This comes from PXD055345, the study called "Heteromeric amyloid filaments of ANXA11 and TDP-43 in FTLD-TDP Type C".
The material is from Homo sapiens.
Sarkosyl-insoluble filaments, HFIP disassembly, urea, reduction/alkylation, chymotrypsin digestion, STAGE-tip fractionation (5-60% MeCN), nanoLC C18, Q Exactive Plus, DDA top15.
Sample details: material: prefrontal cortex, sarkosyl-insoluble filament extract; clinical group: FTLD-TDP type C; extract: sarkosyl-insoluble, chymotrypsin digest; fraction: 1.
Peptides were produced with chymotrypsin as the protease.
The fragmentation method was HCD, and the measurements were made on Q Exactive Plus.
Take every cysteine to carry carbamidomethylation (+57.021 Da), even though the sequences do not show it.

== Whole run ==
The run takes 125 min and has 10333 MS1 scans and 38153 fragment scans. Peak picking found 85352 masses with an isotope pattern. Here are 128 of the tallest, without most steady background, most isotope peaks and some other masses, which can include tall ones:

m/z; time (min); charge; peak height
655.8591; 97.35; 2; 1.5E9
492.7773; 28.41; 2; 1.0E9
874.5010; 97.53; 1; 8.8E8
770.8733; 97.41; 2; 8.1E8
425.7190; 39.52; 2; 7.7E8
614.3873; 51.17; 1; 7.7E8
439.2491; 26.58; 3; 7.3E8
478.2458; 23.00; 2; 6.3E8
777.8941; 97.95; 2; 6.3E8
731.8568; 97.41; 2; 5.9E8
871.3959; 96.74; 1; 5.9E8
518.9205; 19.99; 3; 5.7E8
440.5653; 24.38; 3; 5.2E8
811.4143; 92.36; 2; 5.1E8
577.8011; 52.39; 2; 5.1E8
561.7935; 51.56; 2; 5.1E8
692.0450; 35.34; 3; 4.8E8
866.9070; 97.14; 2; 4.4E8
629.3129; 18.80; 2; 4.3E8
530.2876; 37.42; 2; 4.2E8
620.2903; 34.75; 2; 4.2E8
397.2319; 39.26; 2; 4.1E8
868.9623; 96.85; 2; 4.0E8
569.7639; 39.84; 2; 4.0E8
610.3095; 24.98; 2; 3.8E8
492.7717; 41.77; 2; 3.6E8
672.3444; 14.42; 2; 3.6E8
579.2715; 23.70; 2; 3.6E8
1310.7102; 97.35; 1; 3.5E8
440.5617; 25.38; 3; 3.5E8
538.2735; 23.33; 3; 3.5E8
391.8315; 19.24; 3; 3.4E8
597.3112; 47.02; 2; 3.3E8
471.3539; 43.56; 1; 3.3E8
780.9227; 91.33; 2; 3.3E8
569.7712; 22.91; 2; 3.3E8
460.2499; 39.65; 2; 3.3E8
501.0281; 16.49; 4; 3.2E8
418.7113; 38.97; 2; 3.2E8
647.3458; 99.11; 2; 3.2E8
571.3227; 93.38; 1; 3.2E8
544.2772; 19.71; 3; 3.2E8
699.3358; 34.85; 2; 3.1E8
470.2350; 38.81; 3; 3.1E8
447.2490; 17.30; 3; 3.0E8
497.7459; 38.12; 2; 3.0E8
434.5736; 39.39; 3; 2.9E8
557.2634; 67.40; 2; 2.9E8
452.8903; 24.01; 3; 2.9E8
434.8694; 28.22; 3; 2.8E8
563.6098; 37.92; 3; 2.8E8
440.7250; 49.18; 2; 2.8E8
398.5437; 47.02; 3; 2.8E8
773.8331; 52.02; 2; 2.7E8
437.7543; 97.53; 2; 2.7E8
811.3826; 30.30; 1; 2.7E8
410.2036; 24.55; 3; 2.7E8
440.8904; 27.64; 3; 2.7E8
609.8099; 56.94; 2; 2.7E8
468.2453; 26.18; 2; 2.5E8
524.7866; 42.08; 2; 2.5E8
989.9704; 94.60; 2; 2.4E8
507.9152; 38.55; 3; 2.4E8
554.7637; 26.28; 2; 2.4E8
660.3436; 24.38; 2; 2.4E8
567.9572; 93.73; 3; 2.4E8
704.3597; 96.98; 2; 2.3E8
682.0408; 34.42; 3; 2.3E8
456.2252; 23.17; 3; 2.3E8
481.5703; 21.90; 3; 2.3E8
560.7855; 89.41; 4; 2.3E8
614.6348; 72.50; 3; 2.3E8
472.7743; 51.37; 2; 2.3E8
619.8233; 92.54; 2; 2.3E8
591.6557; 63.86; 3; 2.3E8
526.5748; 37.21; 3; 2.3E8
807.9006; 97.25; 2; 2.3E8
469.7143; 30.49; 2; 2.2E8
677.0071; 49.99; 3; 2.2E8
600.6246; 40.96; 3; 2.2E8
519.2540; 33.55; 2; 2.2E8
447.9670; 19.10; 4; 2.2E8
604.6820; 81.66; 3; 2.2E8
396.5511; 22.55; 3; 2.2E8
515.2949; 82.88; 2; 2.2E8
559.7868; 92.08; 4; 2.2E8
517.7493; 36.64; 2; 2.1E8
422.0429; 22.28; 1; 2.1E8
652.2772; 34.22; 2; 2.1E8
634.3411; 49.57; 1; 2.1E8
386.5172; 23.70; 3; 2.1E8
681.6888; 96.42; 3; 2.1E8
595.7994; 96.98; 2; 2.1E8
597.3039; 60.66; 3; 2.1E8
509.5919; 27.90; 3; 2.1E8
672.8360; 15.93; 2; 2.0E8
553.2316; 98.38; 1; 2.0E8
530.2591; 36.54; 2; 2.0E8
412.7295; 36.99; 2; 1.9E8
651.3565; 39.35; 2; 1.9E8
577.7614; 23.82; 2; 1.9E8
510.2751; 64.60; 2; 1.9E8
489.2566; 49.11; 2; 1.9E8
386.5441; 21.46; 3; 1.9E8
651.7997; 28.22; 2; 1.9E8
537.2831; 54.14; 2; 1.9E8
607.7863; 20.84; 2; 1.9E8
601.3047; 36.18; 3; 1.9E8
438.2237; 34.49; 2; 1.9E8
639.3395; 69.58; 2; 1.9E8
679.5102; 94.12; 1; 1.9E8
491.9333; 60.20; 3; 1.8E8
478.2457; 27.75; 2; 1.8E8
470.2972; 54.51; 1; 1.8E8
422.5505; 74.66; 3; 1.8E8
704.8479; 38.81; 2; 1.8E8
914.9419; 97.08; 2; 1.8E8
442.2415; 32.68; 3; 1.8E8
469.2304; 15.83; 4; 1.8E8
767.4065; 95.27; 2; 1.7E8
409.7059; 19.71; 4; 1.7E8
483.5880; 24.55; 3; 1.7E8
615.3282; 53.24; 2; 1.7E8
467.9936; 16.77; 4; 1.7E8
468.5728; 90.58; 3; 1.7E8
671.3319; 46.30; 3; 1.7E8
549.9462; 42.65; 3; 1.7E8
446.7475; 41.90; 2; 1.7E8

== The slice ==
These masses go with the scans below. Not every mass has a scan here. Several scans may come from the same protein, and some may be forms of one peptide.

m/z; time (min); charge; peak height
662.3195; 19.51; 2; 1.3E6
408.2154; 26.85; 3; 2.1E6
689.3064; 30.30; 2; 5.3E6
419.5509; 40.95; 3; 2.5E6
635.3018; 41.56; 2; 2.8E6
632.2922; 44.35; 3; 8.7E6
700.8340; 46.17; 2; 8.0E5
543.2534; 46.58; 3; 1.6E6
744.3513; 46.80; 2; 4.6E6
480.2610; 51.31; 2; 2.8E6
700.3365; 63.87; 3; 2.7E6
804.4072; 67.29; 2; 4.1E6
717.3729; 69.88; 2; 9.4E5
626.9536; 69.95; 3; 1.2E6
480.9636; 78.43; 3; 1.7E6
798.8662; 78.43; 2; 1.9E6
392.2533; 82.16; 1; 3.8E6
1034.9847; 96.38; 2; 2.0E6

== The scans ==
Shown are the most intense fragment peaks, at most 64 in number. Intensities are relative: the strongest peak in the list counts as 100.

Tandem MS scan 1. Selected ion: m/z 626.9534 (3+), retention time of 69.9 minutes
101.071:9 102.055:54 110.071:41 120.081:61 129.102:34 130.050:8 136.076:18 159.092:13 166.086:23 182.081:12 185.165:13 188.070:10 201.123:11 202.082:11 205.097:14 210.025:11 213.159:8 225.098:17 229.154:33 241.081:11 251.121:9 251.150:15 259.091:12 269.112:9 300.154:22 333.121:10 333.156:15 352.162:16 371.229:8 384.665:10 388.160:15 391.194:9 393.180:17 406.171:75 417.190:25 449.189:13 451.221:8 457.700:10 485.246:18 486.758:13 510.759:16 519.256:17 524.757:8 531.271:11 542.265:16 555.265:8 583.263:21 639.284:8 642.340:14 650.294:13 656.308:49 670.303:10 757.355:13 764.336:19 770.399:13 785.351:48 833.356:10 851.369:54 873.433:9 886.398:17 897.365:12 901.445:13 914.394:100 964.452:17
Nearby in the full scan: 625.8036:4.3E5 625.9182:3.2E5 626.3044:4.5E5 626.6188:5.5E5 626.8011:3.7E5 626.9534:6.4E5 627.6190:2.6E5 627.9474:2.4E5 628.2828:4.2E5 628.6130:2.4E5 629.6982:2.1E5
Peak labels:
* 182.08 = y1
* 269.11 = y2
* 406.17 = y3
* 519.26 = y4
* 650.29 = y5
* 764.34 = y6
* 851.37 = y7
* 964.45 = y8
* 485.25 = b5
* 542.27 = b6
* 656.31 = b7
* 785.35 = b8
* 393.18 = b8^2+
* 914.39 = b9
* 457.70 = b9^2+
* 388.16 = y3-H2O
* 833.36 = y7-H2O
* 639.28 = b7-NH3
* 384.67 = b8-NH3^2+
* 897.37 = b9-NH3
* 449.19 = b9-NH3^2+
* 757.36 = a8
* 886.40 = a9
* 201.12 = internal-IS
* 202.08 = internal-SN
* 225.10 = internal-HS
* 241.08 = internal-EE-H2O
* 251.15 = internal-IH
* 259.09 = internal-EE
* 333.12 = internal-SNM
* 102.06 = imm(E)
* 110.07 = imm(H)
* 136.08 = imm(Y)
Candidate: ARAGEGNEEISNMIHSY with an M+1 precursor
Probability correct: 0.99
Runners-up: none in contention
From: Kinesin-like protein KIF21A (KIF21A, Q7Z4S6)

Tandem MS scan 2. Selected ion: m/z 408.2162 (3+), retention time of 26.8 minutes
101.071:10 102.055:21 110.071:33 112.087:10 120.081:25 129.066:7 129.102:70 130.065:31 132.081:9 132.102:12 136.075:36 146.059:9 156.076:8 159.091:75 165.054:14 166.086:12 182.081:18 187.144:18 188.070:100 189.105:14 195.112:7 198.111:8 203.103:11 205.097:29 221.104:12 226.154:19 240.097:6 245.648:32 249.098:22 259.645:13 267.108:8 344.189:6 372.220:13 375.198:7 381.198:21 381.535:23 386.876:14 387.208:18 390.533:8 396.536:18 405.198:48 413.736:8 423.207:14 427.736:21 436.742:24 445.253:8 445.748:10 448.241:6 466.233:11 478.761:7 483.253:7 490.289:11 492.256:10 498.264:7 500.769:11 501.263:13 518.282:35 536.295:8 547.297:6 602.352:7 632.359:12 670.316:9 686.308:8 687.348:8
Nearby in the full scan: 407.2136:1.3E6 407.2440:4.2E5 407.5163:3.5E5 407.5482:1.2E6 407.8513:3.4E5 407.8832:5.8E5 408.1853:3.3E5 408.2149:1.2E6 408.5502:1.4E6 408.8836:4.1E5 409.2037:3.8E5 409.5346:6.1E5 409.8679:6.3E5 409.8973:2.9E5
Peak labels:
* 205.10 = y1
* 687.35 = y5
* 478.76 = y7^2+
* 547.30 = y8^2+
* 267.11 = b2
* 423.21 = b3
* 536.30 = b4
* 445.75 = b7^2+
* 670.32 = y5-NH3
* 249.10 = b2-H2O
* 405.20 = b3-H2O
* 203.10 = b3-H2O^2+
* 518.28 = b4-H2O
* 259.65 = b4-H2O^2+
* 372.22 = b6-H2O^2+
* 436.74 = b7-H2O^2+
* 500.77 = b8-H2O^2+
* 501.26 = b8-NH3^2+
* 102.06 = a1
* 483.25 = internal-PKEQ
* 101.07 = imm(Q)
* 110.07 = imm(H)
* 112.09 = imm(R-NH3)
* 159.09 = imm(W)
Candidate: EHRIPKEQW
Probability correct: 0.99
Runners-up: none in contention
From: ATP-dependent 6-phosphofructokinase, platelet type (PFKP, Q01813) (or a close relative)

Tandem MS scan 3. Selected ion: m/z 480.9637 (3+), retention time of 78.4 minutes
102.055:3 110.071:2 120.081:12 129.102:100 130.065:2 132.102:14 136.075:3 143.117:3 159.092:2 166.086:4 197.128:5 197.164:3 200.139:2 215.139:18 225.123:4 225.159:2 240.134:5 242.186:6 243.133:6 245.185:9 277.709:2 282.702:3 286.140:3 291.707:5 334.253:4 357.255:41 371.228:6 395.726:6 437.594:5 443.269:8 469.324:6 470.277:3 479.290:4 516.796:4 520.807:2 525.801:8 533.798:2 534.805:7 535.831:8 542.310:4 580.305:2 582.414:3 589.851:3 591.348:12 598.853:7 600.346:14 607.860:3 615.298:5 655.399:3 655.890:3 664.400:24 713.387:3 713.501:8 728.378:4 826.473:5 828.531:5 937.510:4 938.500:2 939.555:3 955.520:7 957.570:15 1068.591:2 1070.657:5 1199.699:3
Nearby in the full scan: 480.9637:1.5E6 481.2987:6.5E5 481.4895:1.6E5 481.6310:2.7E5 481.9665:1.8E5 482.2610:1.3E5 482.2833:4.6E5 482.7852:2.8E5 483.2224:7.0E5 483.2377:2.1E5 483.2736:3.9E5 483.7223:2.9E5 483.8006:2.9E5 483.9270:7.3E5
Peak labels:
* 132.10 = y1
* 245.19 = y2
* 713.50 = y6
* 357.26 = y6^2+
* 828.53 = y7
* 957.57 = y8
* 479.29 = y8^2+
* 1070.66 = y9
* 535.83 = y9^2+
* 1199.70 = y10
* 664.40 = y11^2+
* 443.27 = y11^3+
* 242.19 = b2
* 371.23 = b3
* 728.38 = b6
* 534.81 = b9^2+
* 598.85 = b10^2+
* 655.40 = b11^2+
* 939.56 = y8-H2O
* 591.35 = y10-H2O^2+
* 655.89 = y11-NH3^2+
* 225.16 = b2-NH3
* 525.80 = b9-H2O^2+
* 589.85 = b10-H2O^2+
* 200.14 = internal-AK
* 215.14 = internal-EI-CO
* 225.12 = internal-EI-H2O
* 243.13 = internal-EI
* 469.32 = internal-LRAK
* 102.06 = imm(E)
Candidate: IKEIEDLRAKLL
Probability correct: 0.99
Runners-up: none in contention
From: Kinesin-like protein KIF21A (KIF21A, Q7Z4S6)

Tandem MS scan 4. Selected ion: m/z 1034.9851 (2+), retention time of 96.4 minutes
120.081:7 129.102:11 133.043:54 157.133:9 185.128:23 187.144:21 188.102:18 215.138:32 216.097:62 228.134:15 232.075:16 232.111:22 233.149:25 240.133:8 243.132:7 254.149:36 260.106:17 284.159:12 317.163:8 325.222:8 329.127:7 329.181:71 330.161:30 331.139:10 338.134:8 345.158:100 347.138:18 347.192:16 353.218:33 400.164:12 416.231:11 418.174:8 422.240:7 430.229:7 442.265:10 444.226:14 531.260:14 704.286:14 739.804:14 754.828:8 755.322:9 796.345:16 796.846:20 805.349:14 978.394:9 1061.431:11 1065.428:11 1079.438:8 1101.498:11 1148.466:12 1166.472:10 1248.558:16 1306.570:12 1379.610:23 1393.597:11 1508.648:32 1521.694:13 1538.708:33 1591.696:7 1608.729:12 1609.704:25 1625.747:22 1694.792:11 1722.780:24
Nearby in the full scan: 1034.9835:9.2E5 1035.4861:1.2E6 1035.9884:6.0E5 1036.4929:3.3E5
Peak labels:
* 233.15 = y2
* 347.19 = y3
* 1538.71 = y13
* 1625.75 = y14
* 185.13 = b2
* 345.16 = b3
* 444.23 = b4
* 531.26 = b5
* 1101.50 = b10
* 1248.56 = b11
* 1379.61 = b12
* 1508.65 = b13
* 754.83 = b13^2+
* 1609.70 = b14
* 805.35 = b14^2+
* 1722.78 = b15
* 215.14 = y2-H2O
* 329.18 = y3-H2O
* 330.16 = y3-NH3
* 442.27 = y4-H2O
* 1521.69 = y13-NH3
* 1608.73 = y14-NH3
* 1591.70 = b14-H2O
* 796.35 = b14-H2O^2+
* 796.85 = b14-NH3^2+
* 157.13 = a2
* 317.16 = a3
* 416.23 = a4
* 1694.79 = a15
* 188.10 = internal-NT-CO
* 216.10 = internal-NT
* 228.13 = internal-LN
* 232.08 = internal-AC
* 232.11 = internal-CV-CO
* 260.11 = internal-CV
* 284.16 = internal-VSP
* 329.13 = internal-CVS-H2O
* 347.14 = internal-CVS
* 418.17 = internal-ACVS
* 430.23 = internal-TLNT
* 120.08 = imm(F)
* 133.04 = imm(C(cam))
Candidate: IACVSPSDRDFMETLNTL
Probability correct: 0.99
Runners-up: none in contention
From: Kinesin-like protein KIF21A (KIF21A, Q7Z4S6) (or a close relative)

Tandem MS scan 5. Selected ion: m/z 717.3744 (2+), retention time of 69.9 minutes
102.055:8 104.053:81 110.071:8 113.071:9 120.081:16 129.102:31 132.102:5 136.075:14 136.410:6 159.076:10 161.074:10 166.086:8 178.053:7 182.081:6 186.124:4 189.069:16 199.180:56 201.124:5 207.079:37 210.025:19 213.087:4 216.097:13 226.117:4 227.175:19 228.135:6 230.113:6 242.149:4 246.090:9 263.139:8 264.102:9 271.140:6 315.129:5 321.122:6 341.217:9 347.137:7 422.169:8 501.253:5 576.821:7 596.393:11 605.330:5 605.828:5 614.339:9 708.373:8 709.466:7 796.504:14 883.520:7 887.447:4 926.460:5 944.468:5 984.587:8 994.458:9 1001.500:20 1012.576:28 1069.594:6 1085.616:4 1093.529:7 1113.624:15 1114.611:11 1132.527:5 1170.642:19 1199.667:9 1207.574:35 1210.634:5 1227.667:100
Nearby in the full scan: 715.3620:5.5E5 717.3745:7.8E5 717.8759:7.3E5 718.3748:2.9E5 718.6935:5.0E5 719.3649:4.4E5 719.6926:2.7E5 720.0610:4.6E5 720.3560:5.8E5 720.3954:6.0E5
Peak labels:
* 207.08 = y2
* 264.10 = y3
* 321.12 = y4
* 422.17 = y5
* 994.46 = y10
* 1093.53 = y11
* 1207.57 = y12
* 227.18 = b2
* 341.22 = b3
* 596.39 = b5
* 709.47 = b6
* 796.50 = b7
* 1012.58 = b9
* 1113.62 = b10
* 1170.64 = b11
* 1227.67 = b12
* 614.34 = b12^2+
* 189.07 = y2-H2O
* 246.09 = y3-H2O
* 576.82 = b11-H2O^2+
* 1210.63 = b12-NH3
* 605.33 = b12-H2O^2+
* 605.83 = b12-NH3^2+
* 199.18 = a2
* 984.59 = a9
* 1199.67 = a12
* 708.37 = precursor-H2O^2+
* 159.08 = internal-TG
* 201.12 = internal-LS
* 216.10 = internal-TGG
* 228.14 = internal-IN
* 347.14 = internal-TGGM
* 102.06 = imm(E)
* 104.05 = imm(M)
Candidate: LINVRLSSETGGMG
Probability correct: 0.99
Runners-up: none in contention
From: Poly(rC)-binding protein 2 (PCBP2, Q15366)

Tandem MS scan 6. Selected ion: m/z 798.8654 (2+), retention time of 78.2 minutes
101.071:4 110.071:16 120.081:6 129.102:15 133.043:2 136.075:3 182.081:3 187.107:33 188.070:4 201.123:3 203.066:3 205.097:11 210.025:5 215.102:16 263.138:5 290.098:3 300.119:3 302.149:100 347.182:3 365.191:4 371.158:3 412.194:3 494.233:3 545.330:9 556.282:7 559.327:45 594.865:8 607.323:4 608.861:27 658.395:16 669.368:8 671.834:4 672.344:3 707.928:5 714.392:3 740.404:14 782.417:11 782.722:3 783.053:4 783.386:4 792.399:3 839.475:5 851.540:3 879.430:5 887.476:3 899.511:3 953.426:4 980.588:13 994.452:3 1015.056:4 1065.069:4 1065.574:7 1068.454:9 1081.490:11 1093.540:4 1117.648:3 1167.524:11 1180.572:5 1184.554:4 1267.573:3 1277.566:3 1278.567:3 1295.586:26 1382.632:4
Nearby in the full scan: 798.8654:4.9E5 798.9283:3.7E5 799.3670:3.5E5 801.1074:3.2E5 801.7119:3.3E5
Peak labels:
* 205.10 = y1
* 302.15 = y2
* 1093.54 = y9
* 1180.57 = y10
* 1382.63 = y12
* 215.10 = b2
* 1068.45 = b10
* 1167.52 = b11
* 1295.59 = b12
* 1277.57 = b12-H2O
* 1278.57 = b12-NH3
* 187.11 = a2
* 203.07 = internal-SD
* 290.10 = internal-SDS
* 365.19 = internal-HVQ
* 494.23 = internal-EHVQ
* 101.07 = imm(Q)
* 110.07 = imm(H)
Candidate: DVSDSGQLEHVQPW
Probability correct: 0.98
Runners-up: none in contention
From: ATP-dependent 6-phosphofructokinase, platelet type (PFKP, Q01813)

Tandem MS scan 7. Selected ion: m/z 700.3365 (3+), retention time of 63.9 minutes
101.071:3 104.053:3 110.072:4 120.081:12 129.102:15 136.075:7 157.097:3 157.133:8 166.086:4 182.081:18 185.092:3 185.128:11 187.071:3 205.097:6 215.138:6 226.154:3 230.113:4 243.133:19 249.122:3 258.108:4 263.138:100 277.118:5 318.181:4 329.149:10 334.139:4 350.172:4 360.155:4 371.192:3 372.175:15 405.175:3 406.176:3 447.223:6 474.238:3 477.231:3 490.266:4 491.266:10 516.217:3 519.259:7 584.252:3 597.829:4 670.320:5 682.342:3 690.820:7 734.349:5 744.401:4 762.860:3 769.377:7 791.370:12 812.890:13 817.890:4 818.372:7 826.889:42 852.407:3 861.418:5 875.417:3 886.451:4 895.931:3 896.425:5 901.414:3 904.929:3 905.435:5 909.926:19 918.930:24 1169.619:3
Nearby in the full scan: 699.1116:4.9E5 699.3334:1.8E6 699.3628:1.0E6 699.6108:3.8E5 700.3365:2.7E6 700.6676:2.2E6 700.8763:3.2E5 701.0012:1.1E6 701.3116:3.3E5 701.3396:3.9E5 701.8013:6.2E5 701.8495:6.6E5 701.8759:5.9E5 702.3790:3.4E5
Peak labels:
* 166.09 = y1
* 263.14 = y2
* 350.17 = y3
* 447.22 = y4
* 886.45 = b7
* 670.32 = b11^2+
* 734.35 = b12^2+
* 762.86 = b13^2+
* 791.37 = b14^2+
* 826.89 = b15^2+
* 875.42 = b16^2+
* 918.93 = b17^2+
* 817.89 = b15-H2O^2+
* 818.37 = b15-NH3^2+
* 909.93 = b17-H2O^2+
* 157.10 = internal-PS-CO
* 185.09 = internal-PS
* 101.07 = imm(Q)
* 104.05 = imm(M)
* 110.07 = imm(H)
* 120.08 = imm(F)
Candidate: DCRKNVLGHMQQGGAPSPF
Probability correct: 0.99
Runners-up: none in contention
From: ATP-dependent 6-phosphofructokinase, platelet type (PFKP, Q01813)

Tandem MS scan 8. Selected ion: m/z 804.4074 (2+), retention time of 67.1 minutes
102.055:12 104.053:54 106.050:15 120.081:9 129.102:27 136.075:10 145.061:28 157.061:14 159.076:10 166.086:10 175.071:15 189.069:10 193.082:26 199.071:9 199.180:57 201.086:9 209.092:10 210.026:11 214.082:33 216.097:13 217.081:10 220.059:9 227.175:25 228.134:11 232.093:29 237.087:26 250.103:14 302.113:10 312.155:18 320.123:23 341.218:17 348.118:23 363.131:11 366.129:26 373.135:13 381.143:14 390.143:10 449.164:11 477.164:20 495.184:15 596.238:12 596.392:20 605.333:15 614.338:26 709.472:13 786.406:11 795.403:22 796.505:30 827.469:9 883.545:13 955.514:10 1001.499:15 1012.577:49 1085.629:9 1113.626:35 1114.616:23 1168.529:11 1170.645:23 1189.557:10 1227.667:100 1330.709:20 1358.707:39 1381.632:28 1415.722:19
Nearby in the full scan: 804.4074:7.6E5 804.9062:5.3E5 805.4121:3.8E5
Compared with scan 5, the neutral mass is about 174.07 Da heavier. The peaks in common include scan 5's b5, b6, b7, b9, b10, b11, b12 and b12^2+. Moved by the same mass: that scan's y2 to 381.14 (y4 here), y4 to 495.18 (y6 here), y5 to 596.24 (y7 here), y10 to 1168.53 (y12 here), y12 to 1381.63 (y14 here).
Peak labels:
* 106.05 = y1
* 193.08 = y2
* 250.10 = y3
* 381.14 = y4
* 495.18 = y6
* 596.24 = y7
* 1168.53 = y12
* 1381.63 = y14
* 227.18 = b2
* 341.22 = b3
* 596.39 = b5
* 709.47 = b6
* 796.51 = b7
* 1012.58 = b9
* 1113.63 = b10
* 1170.65 = b11
* 1227.67 = b12
* 614.34 = b12^2+
* 1358.71 = b13
* 1415.72 = b14
* 175.07 = y2-H2O
* 232.09 = y3-H2O
* 363.13 = y4-H2O
* 605.33 = b12-H2O^2+
* 199.18 = a2
* 1085.63 = a10
* 1330.71 = a13
* 795.40 = precursor-H2O^2+
* 145.06 = internal-GS
* 159.08 = internal-TG
* 189.07 = internal-GM
* 199.07 = internal-SE-H2O
* 216.10 = internal-TGG
* 217.08 = internal-SE
* 228.13 = internal-IN
* 102.06 = imm(E)
* 104.05 = imm(M)
Candidate: LINVRLSSETGGMGSS
Probability correct: 0.99
Runners-up: none in contention
From: Poly(rC)-binding protein 2 (PCBP2, Q15366)

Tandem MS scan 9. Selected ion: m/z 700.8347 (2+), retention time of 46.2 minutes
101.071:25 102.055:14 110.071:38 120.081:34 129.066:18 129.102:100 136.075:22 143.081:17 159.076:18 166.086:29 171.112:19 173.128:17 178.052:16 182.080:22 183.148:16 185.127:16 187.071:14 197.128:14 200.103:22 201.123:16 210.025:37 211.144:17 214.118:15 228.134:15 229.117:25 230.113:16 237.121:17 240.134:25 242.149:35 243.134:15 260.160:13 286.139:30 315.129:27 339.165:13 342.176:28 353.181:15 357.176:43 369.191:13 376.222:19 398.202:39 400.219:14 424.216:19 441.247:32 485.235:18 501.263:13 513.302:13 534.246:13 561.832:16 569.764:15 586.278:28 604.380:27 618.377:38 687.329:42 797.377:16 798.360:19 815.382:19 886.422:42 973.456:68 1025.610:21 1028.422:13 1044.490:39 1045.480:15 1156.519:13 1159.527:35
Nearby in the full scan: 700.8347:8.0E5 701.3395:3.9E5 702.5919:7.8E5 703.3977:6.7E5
Peak labels:
* 398.20 = y3
* 485.24 = y4
* 687.33 = y6
* 886.42 = y8
* 973.46 = y9
* 1044.49 = y10
* 1159.53 = y11
* 129.07 = b2
* 242.15 = b3
* 357.18 = b4
* 586.28 = b7
* 815.38 = b9
* 243.13 = y2-H2O
* 339.17 = b4-H2O
* 797.38 = b9-H2O
* 798.36 = b9-NH3
* 101.07 = a2
* 230.11 = internal-ASA
* 286.14 = internal-GLD
* 102.06 = imm(E)
* 110.07 = imm(H)
Candidate: AGLDASAQTTSHEL
Probability correct: 0.99
Runners-up: none in contention
From: a variant or close relative of Poly(rC)-binding protein 2 (PCBP2, Q15366)

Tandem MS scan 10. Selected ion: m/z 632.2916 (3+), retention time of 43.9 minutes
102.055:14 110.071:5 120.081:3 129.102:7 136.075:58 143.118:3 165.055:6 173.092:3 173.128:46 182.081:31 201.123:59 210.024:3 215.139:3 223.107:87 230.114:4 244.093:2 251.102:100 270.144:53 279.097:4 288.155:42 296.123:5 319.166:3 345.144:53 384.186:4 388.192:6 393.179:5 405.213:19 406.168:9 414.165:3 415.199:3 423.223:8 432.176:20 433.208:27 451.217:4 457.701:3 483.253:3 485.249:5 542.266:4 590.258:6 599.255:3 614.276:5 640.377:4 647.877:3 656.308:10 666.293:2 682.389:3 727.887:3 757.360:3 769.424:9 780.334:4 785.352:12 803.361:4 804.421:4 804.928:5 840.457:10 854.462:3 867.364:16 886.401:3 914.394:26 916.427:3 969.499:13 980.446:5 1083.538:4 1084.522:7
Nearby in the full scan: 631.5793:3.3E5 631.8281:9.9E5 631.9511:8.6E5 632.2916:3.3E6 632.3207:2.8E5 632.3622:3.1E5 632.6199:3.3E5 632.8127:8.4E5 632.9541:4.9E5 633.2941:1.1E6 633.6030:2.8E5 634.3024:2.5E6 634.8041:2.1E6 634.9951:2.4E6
Peak labels:
* 182.08 = y1
* 406.17 = y3
* 666.29 = y5
* 780.33 = y6
* 867.36 = y7
* 980.45 = y8
* 485.25 = b5
* 542.27 = b6
* 656.31 = b7
* 785.35 = b8
* 393.18 = b8^2+
* 914.39 = b9
* 457.70 = b9^2+
* 251.10 = y2-H2O
* 803.36 = y7-CH4SO
* 757.36 = a8
* 886.40 = a9
* 244.09 = internal-GEG
* 102.06 = imm(E)
* 110.07 = imm(H)
* 136.08 = imm(Y)
Candidate: ARAGEGNEEISNM[Oxidation]IHSY with an M+1 precursor
Probability correct: 0.90
Runners-up: none in contention
From: Kinesin-like protein KIF21A (KIF21A, Q7Z4S6)

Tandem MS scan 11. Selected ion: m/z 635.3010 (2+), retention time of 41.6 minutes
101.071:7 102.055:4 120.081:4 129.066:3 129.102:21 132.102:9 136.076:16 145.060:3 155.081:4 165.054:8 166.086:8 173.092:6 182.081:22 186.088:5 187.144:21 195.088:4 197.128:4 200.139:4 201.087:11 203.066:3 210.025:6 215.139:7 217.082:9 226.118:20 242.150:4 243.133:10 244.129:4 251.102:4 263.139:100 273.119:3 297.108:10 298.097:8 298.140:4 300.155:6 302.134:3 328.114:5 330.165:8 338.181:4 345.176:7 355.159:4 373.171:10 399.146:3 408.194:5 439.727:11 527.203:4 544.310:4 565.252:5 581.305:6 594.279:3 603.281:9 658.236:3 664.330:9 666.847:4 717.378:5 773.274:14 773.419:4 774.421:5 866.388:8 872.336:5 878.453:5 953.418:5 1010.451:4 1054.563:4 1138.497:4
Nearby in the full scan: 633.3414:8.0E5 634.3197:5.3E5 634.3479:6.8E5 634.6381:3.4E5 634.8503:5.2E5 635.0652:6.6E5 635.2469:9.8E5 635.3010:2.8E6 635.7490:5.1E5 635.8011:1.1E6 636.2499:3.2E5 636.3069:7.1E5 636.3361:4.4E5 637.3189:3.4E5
Peak labels:
* 132.10 = y1
* 200.14 = b2
* 664.33 = b6
* 866.39 = b8
* 953.42 = b9
* 1138.50 = b11
* 242.15 = y2-H2O
* 243.13 = y2-NH3
* 300.16 = y3-NH3
* 101.07 = imm(Q)
* 136.08 = imm(Y)
Candidate: KASYDVSDSGQL
Probability correct: 0.90
Runners-up: none in contention
From: ATP-dependent 6-phosphofructokinase, platelet type (PFKP, Q01813)
Further peaks fit a co-eluting peptide: CHTQMDVTDY, 2+, precursor 635.25. Ions: y1 182.08, y2 297.11, b2 298.10, b3 399.15, b4 527.20, b6 773.27, b7 872.34

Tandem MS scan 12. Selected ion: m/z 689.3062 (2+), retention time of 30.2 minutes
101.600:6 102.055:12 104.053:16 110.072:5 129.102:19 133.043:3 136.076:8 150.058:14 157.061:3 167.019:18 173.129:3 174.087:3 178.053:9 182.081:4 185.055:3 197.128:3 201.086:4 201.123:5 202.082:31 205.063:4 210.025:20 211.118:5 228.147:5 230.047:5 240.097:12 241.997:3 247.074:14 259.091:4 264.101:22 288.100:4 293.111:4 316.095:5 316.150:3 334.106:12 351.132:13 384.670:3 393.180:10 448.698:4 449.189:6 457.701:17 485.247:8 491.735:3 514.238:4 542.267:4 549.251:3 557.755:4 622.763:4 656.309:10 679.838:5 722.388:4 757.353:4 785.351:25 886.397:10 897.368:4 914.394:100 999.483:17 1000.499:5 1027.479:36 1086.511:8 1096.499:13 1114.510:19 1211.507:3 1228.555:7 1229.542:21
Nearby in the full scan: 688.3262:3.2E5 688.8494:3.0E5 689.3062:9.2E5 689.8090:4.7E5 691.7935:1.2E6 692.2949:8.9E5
Peak labels:
* 150.06 = y1
* 264.10 = y2
* 351.13 = y3
* 228.15 = b2
* 485.25 = b5
* 542.27 = b6
* 656.31 = b7
* 785.35 = b8
* 393.18 = b8^2+
* 914.39 = b9
* 457.70 = b9^2+
* 1027.48 = b10
* 514.24 = b10^2+
* 1114.51 = b11
* 557.76 = b11^2+
* 1228.56 = b12
* 247.07 = y2-NH3
* 334.11 = y3-NH3
* 211.12 = b2-NH3
* 384.67 = b8-NH3^2+
* 897.37 = b9-NH3
* 448.70 = b9-H2O^2+
* 449.19 = b9-NH3^2+
* 1096.50 = b11-H2O
* 549.25 = b11-NH3^2+
* 757.35 = a8
* 886.40 = a9
* 999.48 = a10
* 1086.51 = a11
* 173.13 = internal-IS-CO
* 174.09 = internal-SN-CO
* 201.12 = internal-IS
* 202.08 = internal-SN
* 259.09 = internal-EE
* 102.06 = imm(E)
* 104.05 = imm(M)
Candidate: ARAGEGNEEISNM
Probability correct: 0.99
Runners-up: none in contention
From: Kinesin-like protein KIF21A (KIF21A, Q7Z4S6)

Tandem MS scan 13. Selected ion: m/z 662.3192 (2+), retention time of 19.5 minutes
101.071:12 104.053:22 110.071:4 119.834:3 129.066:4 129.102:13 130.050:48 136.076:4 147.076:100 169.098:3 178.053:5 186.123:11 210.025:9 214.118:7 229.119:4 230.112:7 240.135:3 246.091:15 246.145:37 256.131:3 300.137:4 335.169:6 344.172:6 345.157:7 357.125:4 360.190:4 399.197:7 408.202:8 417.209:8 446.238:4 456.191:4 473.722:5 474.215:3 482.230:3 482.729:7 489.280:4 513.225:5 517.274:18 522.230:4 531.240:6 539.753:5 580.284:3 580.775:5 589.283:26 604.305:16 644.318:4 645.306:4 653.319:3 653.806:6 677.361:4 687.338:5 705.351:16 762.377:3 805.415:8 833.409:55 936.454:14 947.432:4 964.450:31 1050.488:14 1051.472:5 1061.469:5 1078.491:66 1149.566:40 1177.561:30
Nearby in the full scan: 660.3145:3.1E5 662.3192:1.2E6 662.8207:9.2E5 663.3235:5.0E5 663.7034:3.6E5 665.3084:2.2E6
Peak labels:
* 147.08 = y1
* 246.15 = y2
* 360.19 = y3
* 446.24 = b4
* 517.27 = b5
* 604.31 = b6
* 705.35 = b7
* 833.41 = b8
* 417.21 = b8^2+
* 964.45 = b9
* 482.73 = b9^2+
* 1078.49 = b10
* 539.75 = b10^2+
* 1177.56 = b11
* 589.28 = b11^2+
* 129.07 = y1-H2O
* 130.05 = y1-NH3
* 229.12 = y2-NH3
* 687.34 = b7-H2O
* 344.17 = b7-H2O^2+
* 408.20 = b8-H2O^2+
* 947.43 = b9-NH3
* 473.72 = b9-H2O^2+
* 474.22 = b9-NH3^2+
* 1061.47 = b10-NH3
* 531.24 = b10-NH3^2+
* 580.28 = b11-H2O^2+
* 580.78 = b11-NH3^2+
* 489.28 = a5
* 677.36 = a7
* 805.42 = a8
* 936.45 = a9
* 1149.57 = a11
* 653.32 = precursor-H2O^2+
* 653.81 = precursor-NH3^2+
* 186.12 = internal-NV-CO
* 214.12 = internal-NV
* 230.11 = internal-TQ
* 246.09 = internal-MN
* 345.16 = internal-MNV
* 101.07 = imm(Q)
* 104.05 = imm(M)
Candidate: SRTTASTQMNVQ
Probability correct: 0.99
Runners-up: none in contention
From: Kinesin-like protein KIF21A (KIF21A, Q7Z4S6) (or a close relative)

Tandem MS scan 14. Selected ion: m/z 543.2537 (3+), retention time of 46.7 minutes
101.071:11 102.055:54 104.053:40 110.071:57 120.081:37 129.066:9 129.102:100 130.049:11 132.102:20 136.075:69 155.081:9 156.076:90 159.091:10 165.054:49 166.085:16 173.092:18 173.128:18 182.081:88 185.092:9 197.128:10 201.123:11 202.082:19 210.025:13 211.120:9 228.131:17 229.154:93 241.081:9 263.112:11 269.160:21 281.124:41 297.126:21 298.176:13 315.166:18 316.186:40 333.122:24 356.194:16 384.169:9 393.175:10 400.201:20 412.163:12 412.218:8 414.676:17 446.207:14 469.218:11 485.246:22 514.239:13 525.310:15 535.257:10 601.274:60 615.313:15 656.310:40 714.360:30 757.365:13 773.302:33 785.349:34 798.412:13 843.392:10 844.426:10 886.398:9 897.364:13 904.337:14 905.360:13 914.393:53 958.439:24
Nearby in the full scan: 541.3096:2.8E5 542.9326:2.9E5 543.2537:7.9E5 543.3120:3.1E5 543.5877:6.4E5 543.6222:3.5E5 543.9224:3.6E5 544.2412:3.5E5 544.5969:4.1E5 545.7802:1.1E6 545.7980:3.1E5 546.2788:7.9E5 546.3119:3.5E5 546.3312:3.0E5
Compared with scan 12, this peptide measures about 250.14 Da heavier. The peaks in common include scan 12's b5, b7, b8, b8^2+ and b9. Moved by the same mass: that scan's y1 to 400.20 (y3 here), y2 to 514.24 (y4 here), y3 to 601.27 (y5 here).
Peak labels:
* 156.08 = y1
* 269.16 = y2
* 400.20 = y3
* 514.24 = y4
* 601.27 = y5
* 714.36 = y6
* 843.39 = y7
* 485.25 = b5
* 656.31 = b7
* 785.35 = b8
* 393.18 = b8^2+
* 914.39 = b9
* 211.12 = b2-NH3
* 384.17 = b8-H2O^2+
* 897.36 = b9-NH3
* 886.40 = a9
* 315.17 = internal-ISN
* 333.12 = internal-SNM
* 446.21 = internal-ISNM
* 102.06 = imm(E)
* 104.05 = imm(M)
* 110.07 = imm(H)
Candidate: ARAGEGNEEISNMIH
Probability correct: 0.99
Runners-up: none in contention
From: Kinesin-like protein KIF21A (KIF21A, Q7Z4S6)

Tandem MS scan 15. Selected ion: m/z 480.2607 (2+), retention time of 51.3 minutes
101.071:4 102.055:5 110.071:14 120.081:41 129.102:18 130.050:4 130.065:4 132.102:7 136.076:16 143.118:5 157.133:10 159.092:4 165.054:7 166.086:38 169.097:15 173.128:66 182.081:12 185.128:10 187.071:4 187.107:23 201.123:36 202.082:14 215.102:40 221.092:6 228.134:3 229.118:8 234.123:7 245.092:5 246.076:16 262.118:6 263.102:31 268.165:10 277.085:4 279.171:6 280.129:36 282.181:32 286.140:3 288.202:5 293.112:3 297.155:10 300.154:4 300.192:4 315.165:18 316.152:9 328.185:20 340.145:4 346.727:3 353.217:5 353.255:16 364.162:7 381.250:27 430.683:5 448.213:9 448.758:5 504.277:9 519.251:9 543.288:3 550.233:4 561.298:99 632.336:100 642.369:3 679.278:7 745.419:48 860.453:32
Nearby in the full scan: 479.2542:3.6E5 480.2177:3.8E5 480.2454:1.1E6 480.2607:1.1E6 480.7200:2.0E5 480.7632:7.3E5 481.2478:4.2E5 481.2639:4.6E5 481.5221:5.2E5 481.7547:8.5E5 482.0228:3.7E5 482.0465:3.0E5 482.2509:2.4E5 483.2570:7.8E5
Peak labels:
* 132.10 = y1
* 288.20 = y2
* 504.28 = y4
* 561.30 = y5
* 632.34 = y6
* 745.42 = y7
* 860.45 = y8
* 215.10 = b2
* 328.19 = b3
* 187.11 = a2
* 300.19 = a3
* 300.15 = internal-DLA
* 102.06 = imm(E)
Candidate: VDLAGSERL
Probability correct: 0.99
Runners-up: none in contention
From: Kinesin-like protein KIF21A (KIF21A, Q7Z4S6) (or a close relative)

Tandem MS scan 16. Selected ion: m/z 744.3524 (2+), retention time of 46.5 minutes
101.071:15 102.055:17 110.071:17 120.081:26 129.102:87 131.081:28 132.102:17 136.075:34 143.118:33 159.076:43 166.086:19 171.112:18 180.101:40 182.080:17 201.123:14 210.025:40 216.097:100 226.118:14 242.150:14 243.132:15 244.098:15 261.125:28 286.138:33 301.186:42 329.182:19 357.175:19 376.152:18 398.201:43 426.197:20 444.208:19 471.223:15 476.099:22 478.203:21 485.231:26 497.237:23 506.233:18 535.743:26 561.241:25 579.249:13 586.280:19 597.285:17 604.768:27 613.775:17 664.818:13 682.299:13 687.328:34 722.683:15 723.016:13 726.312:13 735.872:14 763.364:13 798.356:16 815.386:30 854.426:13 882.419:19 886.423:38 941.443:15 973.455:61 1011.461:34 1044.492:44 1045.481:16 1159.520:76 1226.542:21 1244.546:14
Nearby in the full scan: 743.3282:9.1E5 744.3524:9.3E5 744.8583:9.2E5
Compared with scan 9, the neutral mass is about 87.04 Da heavier. Recurring here: scan 9's y3, y4, y6, y8, y9, y10 and y11. Shifted by that mass: scan 9's b2 to 216.10 (b3 here), b3 to 329.18 (b4 here), b4 to 444.21 (b5 here).
Peak labels:
* 132.10 = y1
* 398.20 = y3
* 485.23 = y4
* 586.28 = y5
* 687.33 = y6
* 815.39 = y7
* 886.42 = y8
* 973.46 = y9
* 1044.49 = y10
* 1159.52 = y11
* 159.08 = b2
* 216.10 = b3
* 329.18 = b4
* 444.21 = b5
* 243.13 = y2-H2O
* 798.36 = y7-NH3
* 426.20 = b5-H2O
* 497.24 = b6-H2O
* 131.08 = a2
* 301.19 = a4
* 143.12 = internal-GL-CO
* 171.11 = internal-GL
* 242.15 = internal-AGL
* 286.14 = internal-GLD
* 357.18 = internal-AGLD
* 101.07 = imm(Q)
* 102.06 = imm(E)
* 110.07 = imm(H)
Candidate: SAGLDASAQTTSHEL
Probability correct: 0.99
Runners-up: none in contention
From: a variant or close relative of Poly(rC)-binding protein 2 (PCBP2, Q15366)

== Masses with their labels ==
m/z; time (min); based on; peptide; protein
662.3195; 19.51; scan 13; SRTTASTQMNVQ; KIF21A (or a close relative)
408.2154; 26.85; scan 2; EHRIPKEQW; PFKP (or a close relative)
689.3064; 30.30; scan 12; ARAGEGNEEISNM; KIF21A
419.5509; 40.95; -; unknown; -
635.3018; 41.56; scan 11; KASYDVSDSGQL; PFKP
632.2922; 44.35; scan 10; ARAGEGNEEISNM[Oxidation]IHSY with an M+1 precursor; KIF21A
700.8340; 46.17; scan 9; AGLDASAQTTSHEL; a variant or close relative of PCBP2
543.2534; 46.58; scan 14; ARAGEGNEEISNMIH; KIF21A
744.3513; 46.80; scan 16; SAGLDASAQTTSHEL; a variant or close relative of PCBP2
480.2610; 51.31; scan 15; VDLAGSERL; KIF21A (or a close relative)
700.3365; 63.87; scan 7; DCRKNVLGHMQQGGAPSPF; PFKP
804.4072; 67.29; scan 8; LINVRLSSETGGMGSS; PCBP2
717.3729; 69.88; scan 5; LINVRLSSETGGMG; PCBP2
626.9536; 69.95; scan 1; ARAGEGNEEISNMIHSY with an M+1 precursor; KIF21A
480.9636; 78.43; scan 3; IKEIEDLRAKLL; KIF21A
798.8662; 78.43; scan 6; DVSDSGQLEHVQPW; PFKP
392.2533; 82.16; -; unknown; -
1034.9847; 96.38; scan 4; IACVSPSDRDFMETLNTL; KIF21A (or a close relative)

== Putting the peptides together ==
- Scans 1, 3, 4, 10, 12, 13, 14 and 15: 7 peptides of Kinesin-like protein KIF21A (KIF21A, Q7Z4S6). These scans cover residues 211-222, 273-281, 345-362 and 466-494 of its 1674 residues. 3 of the peptides could also come from a close relative.
- Scans 2, 6, 7 and 11: 4 peptides of ATP-dependent 6-phosphofructokinase, platelet type (PFKP, Q01813). These scans cover residues 663-681, 742-750 and 765-782 of its 784 residues. 1 of the peptides could also come from a close relative.
- Scans 5, 8, 9 and 16: 4 peptides of Poly(rC)-binding protein 2 (PCBP2, Q15366) or of its close relatives.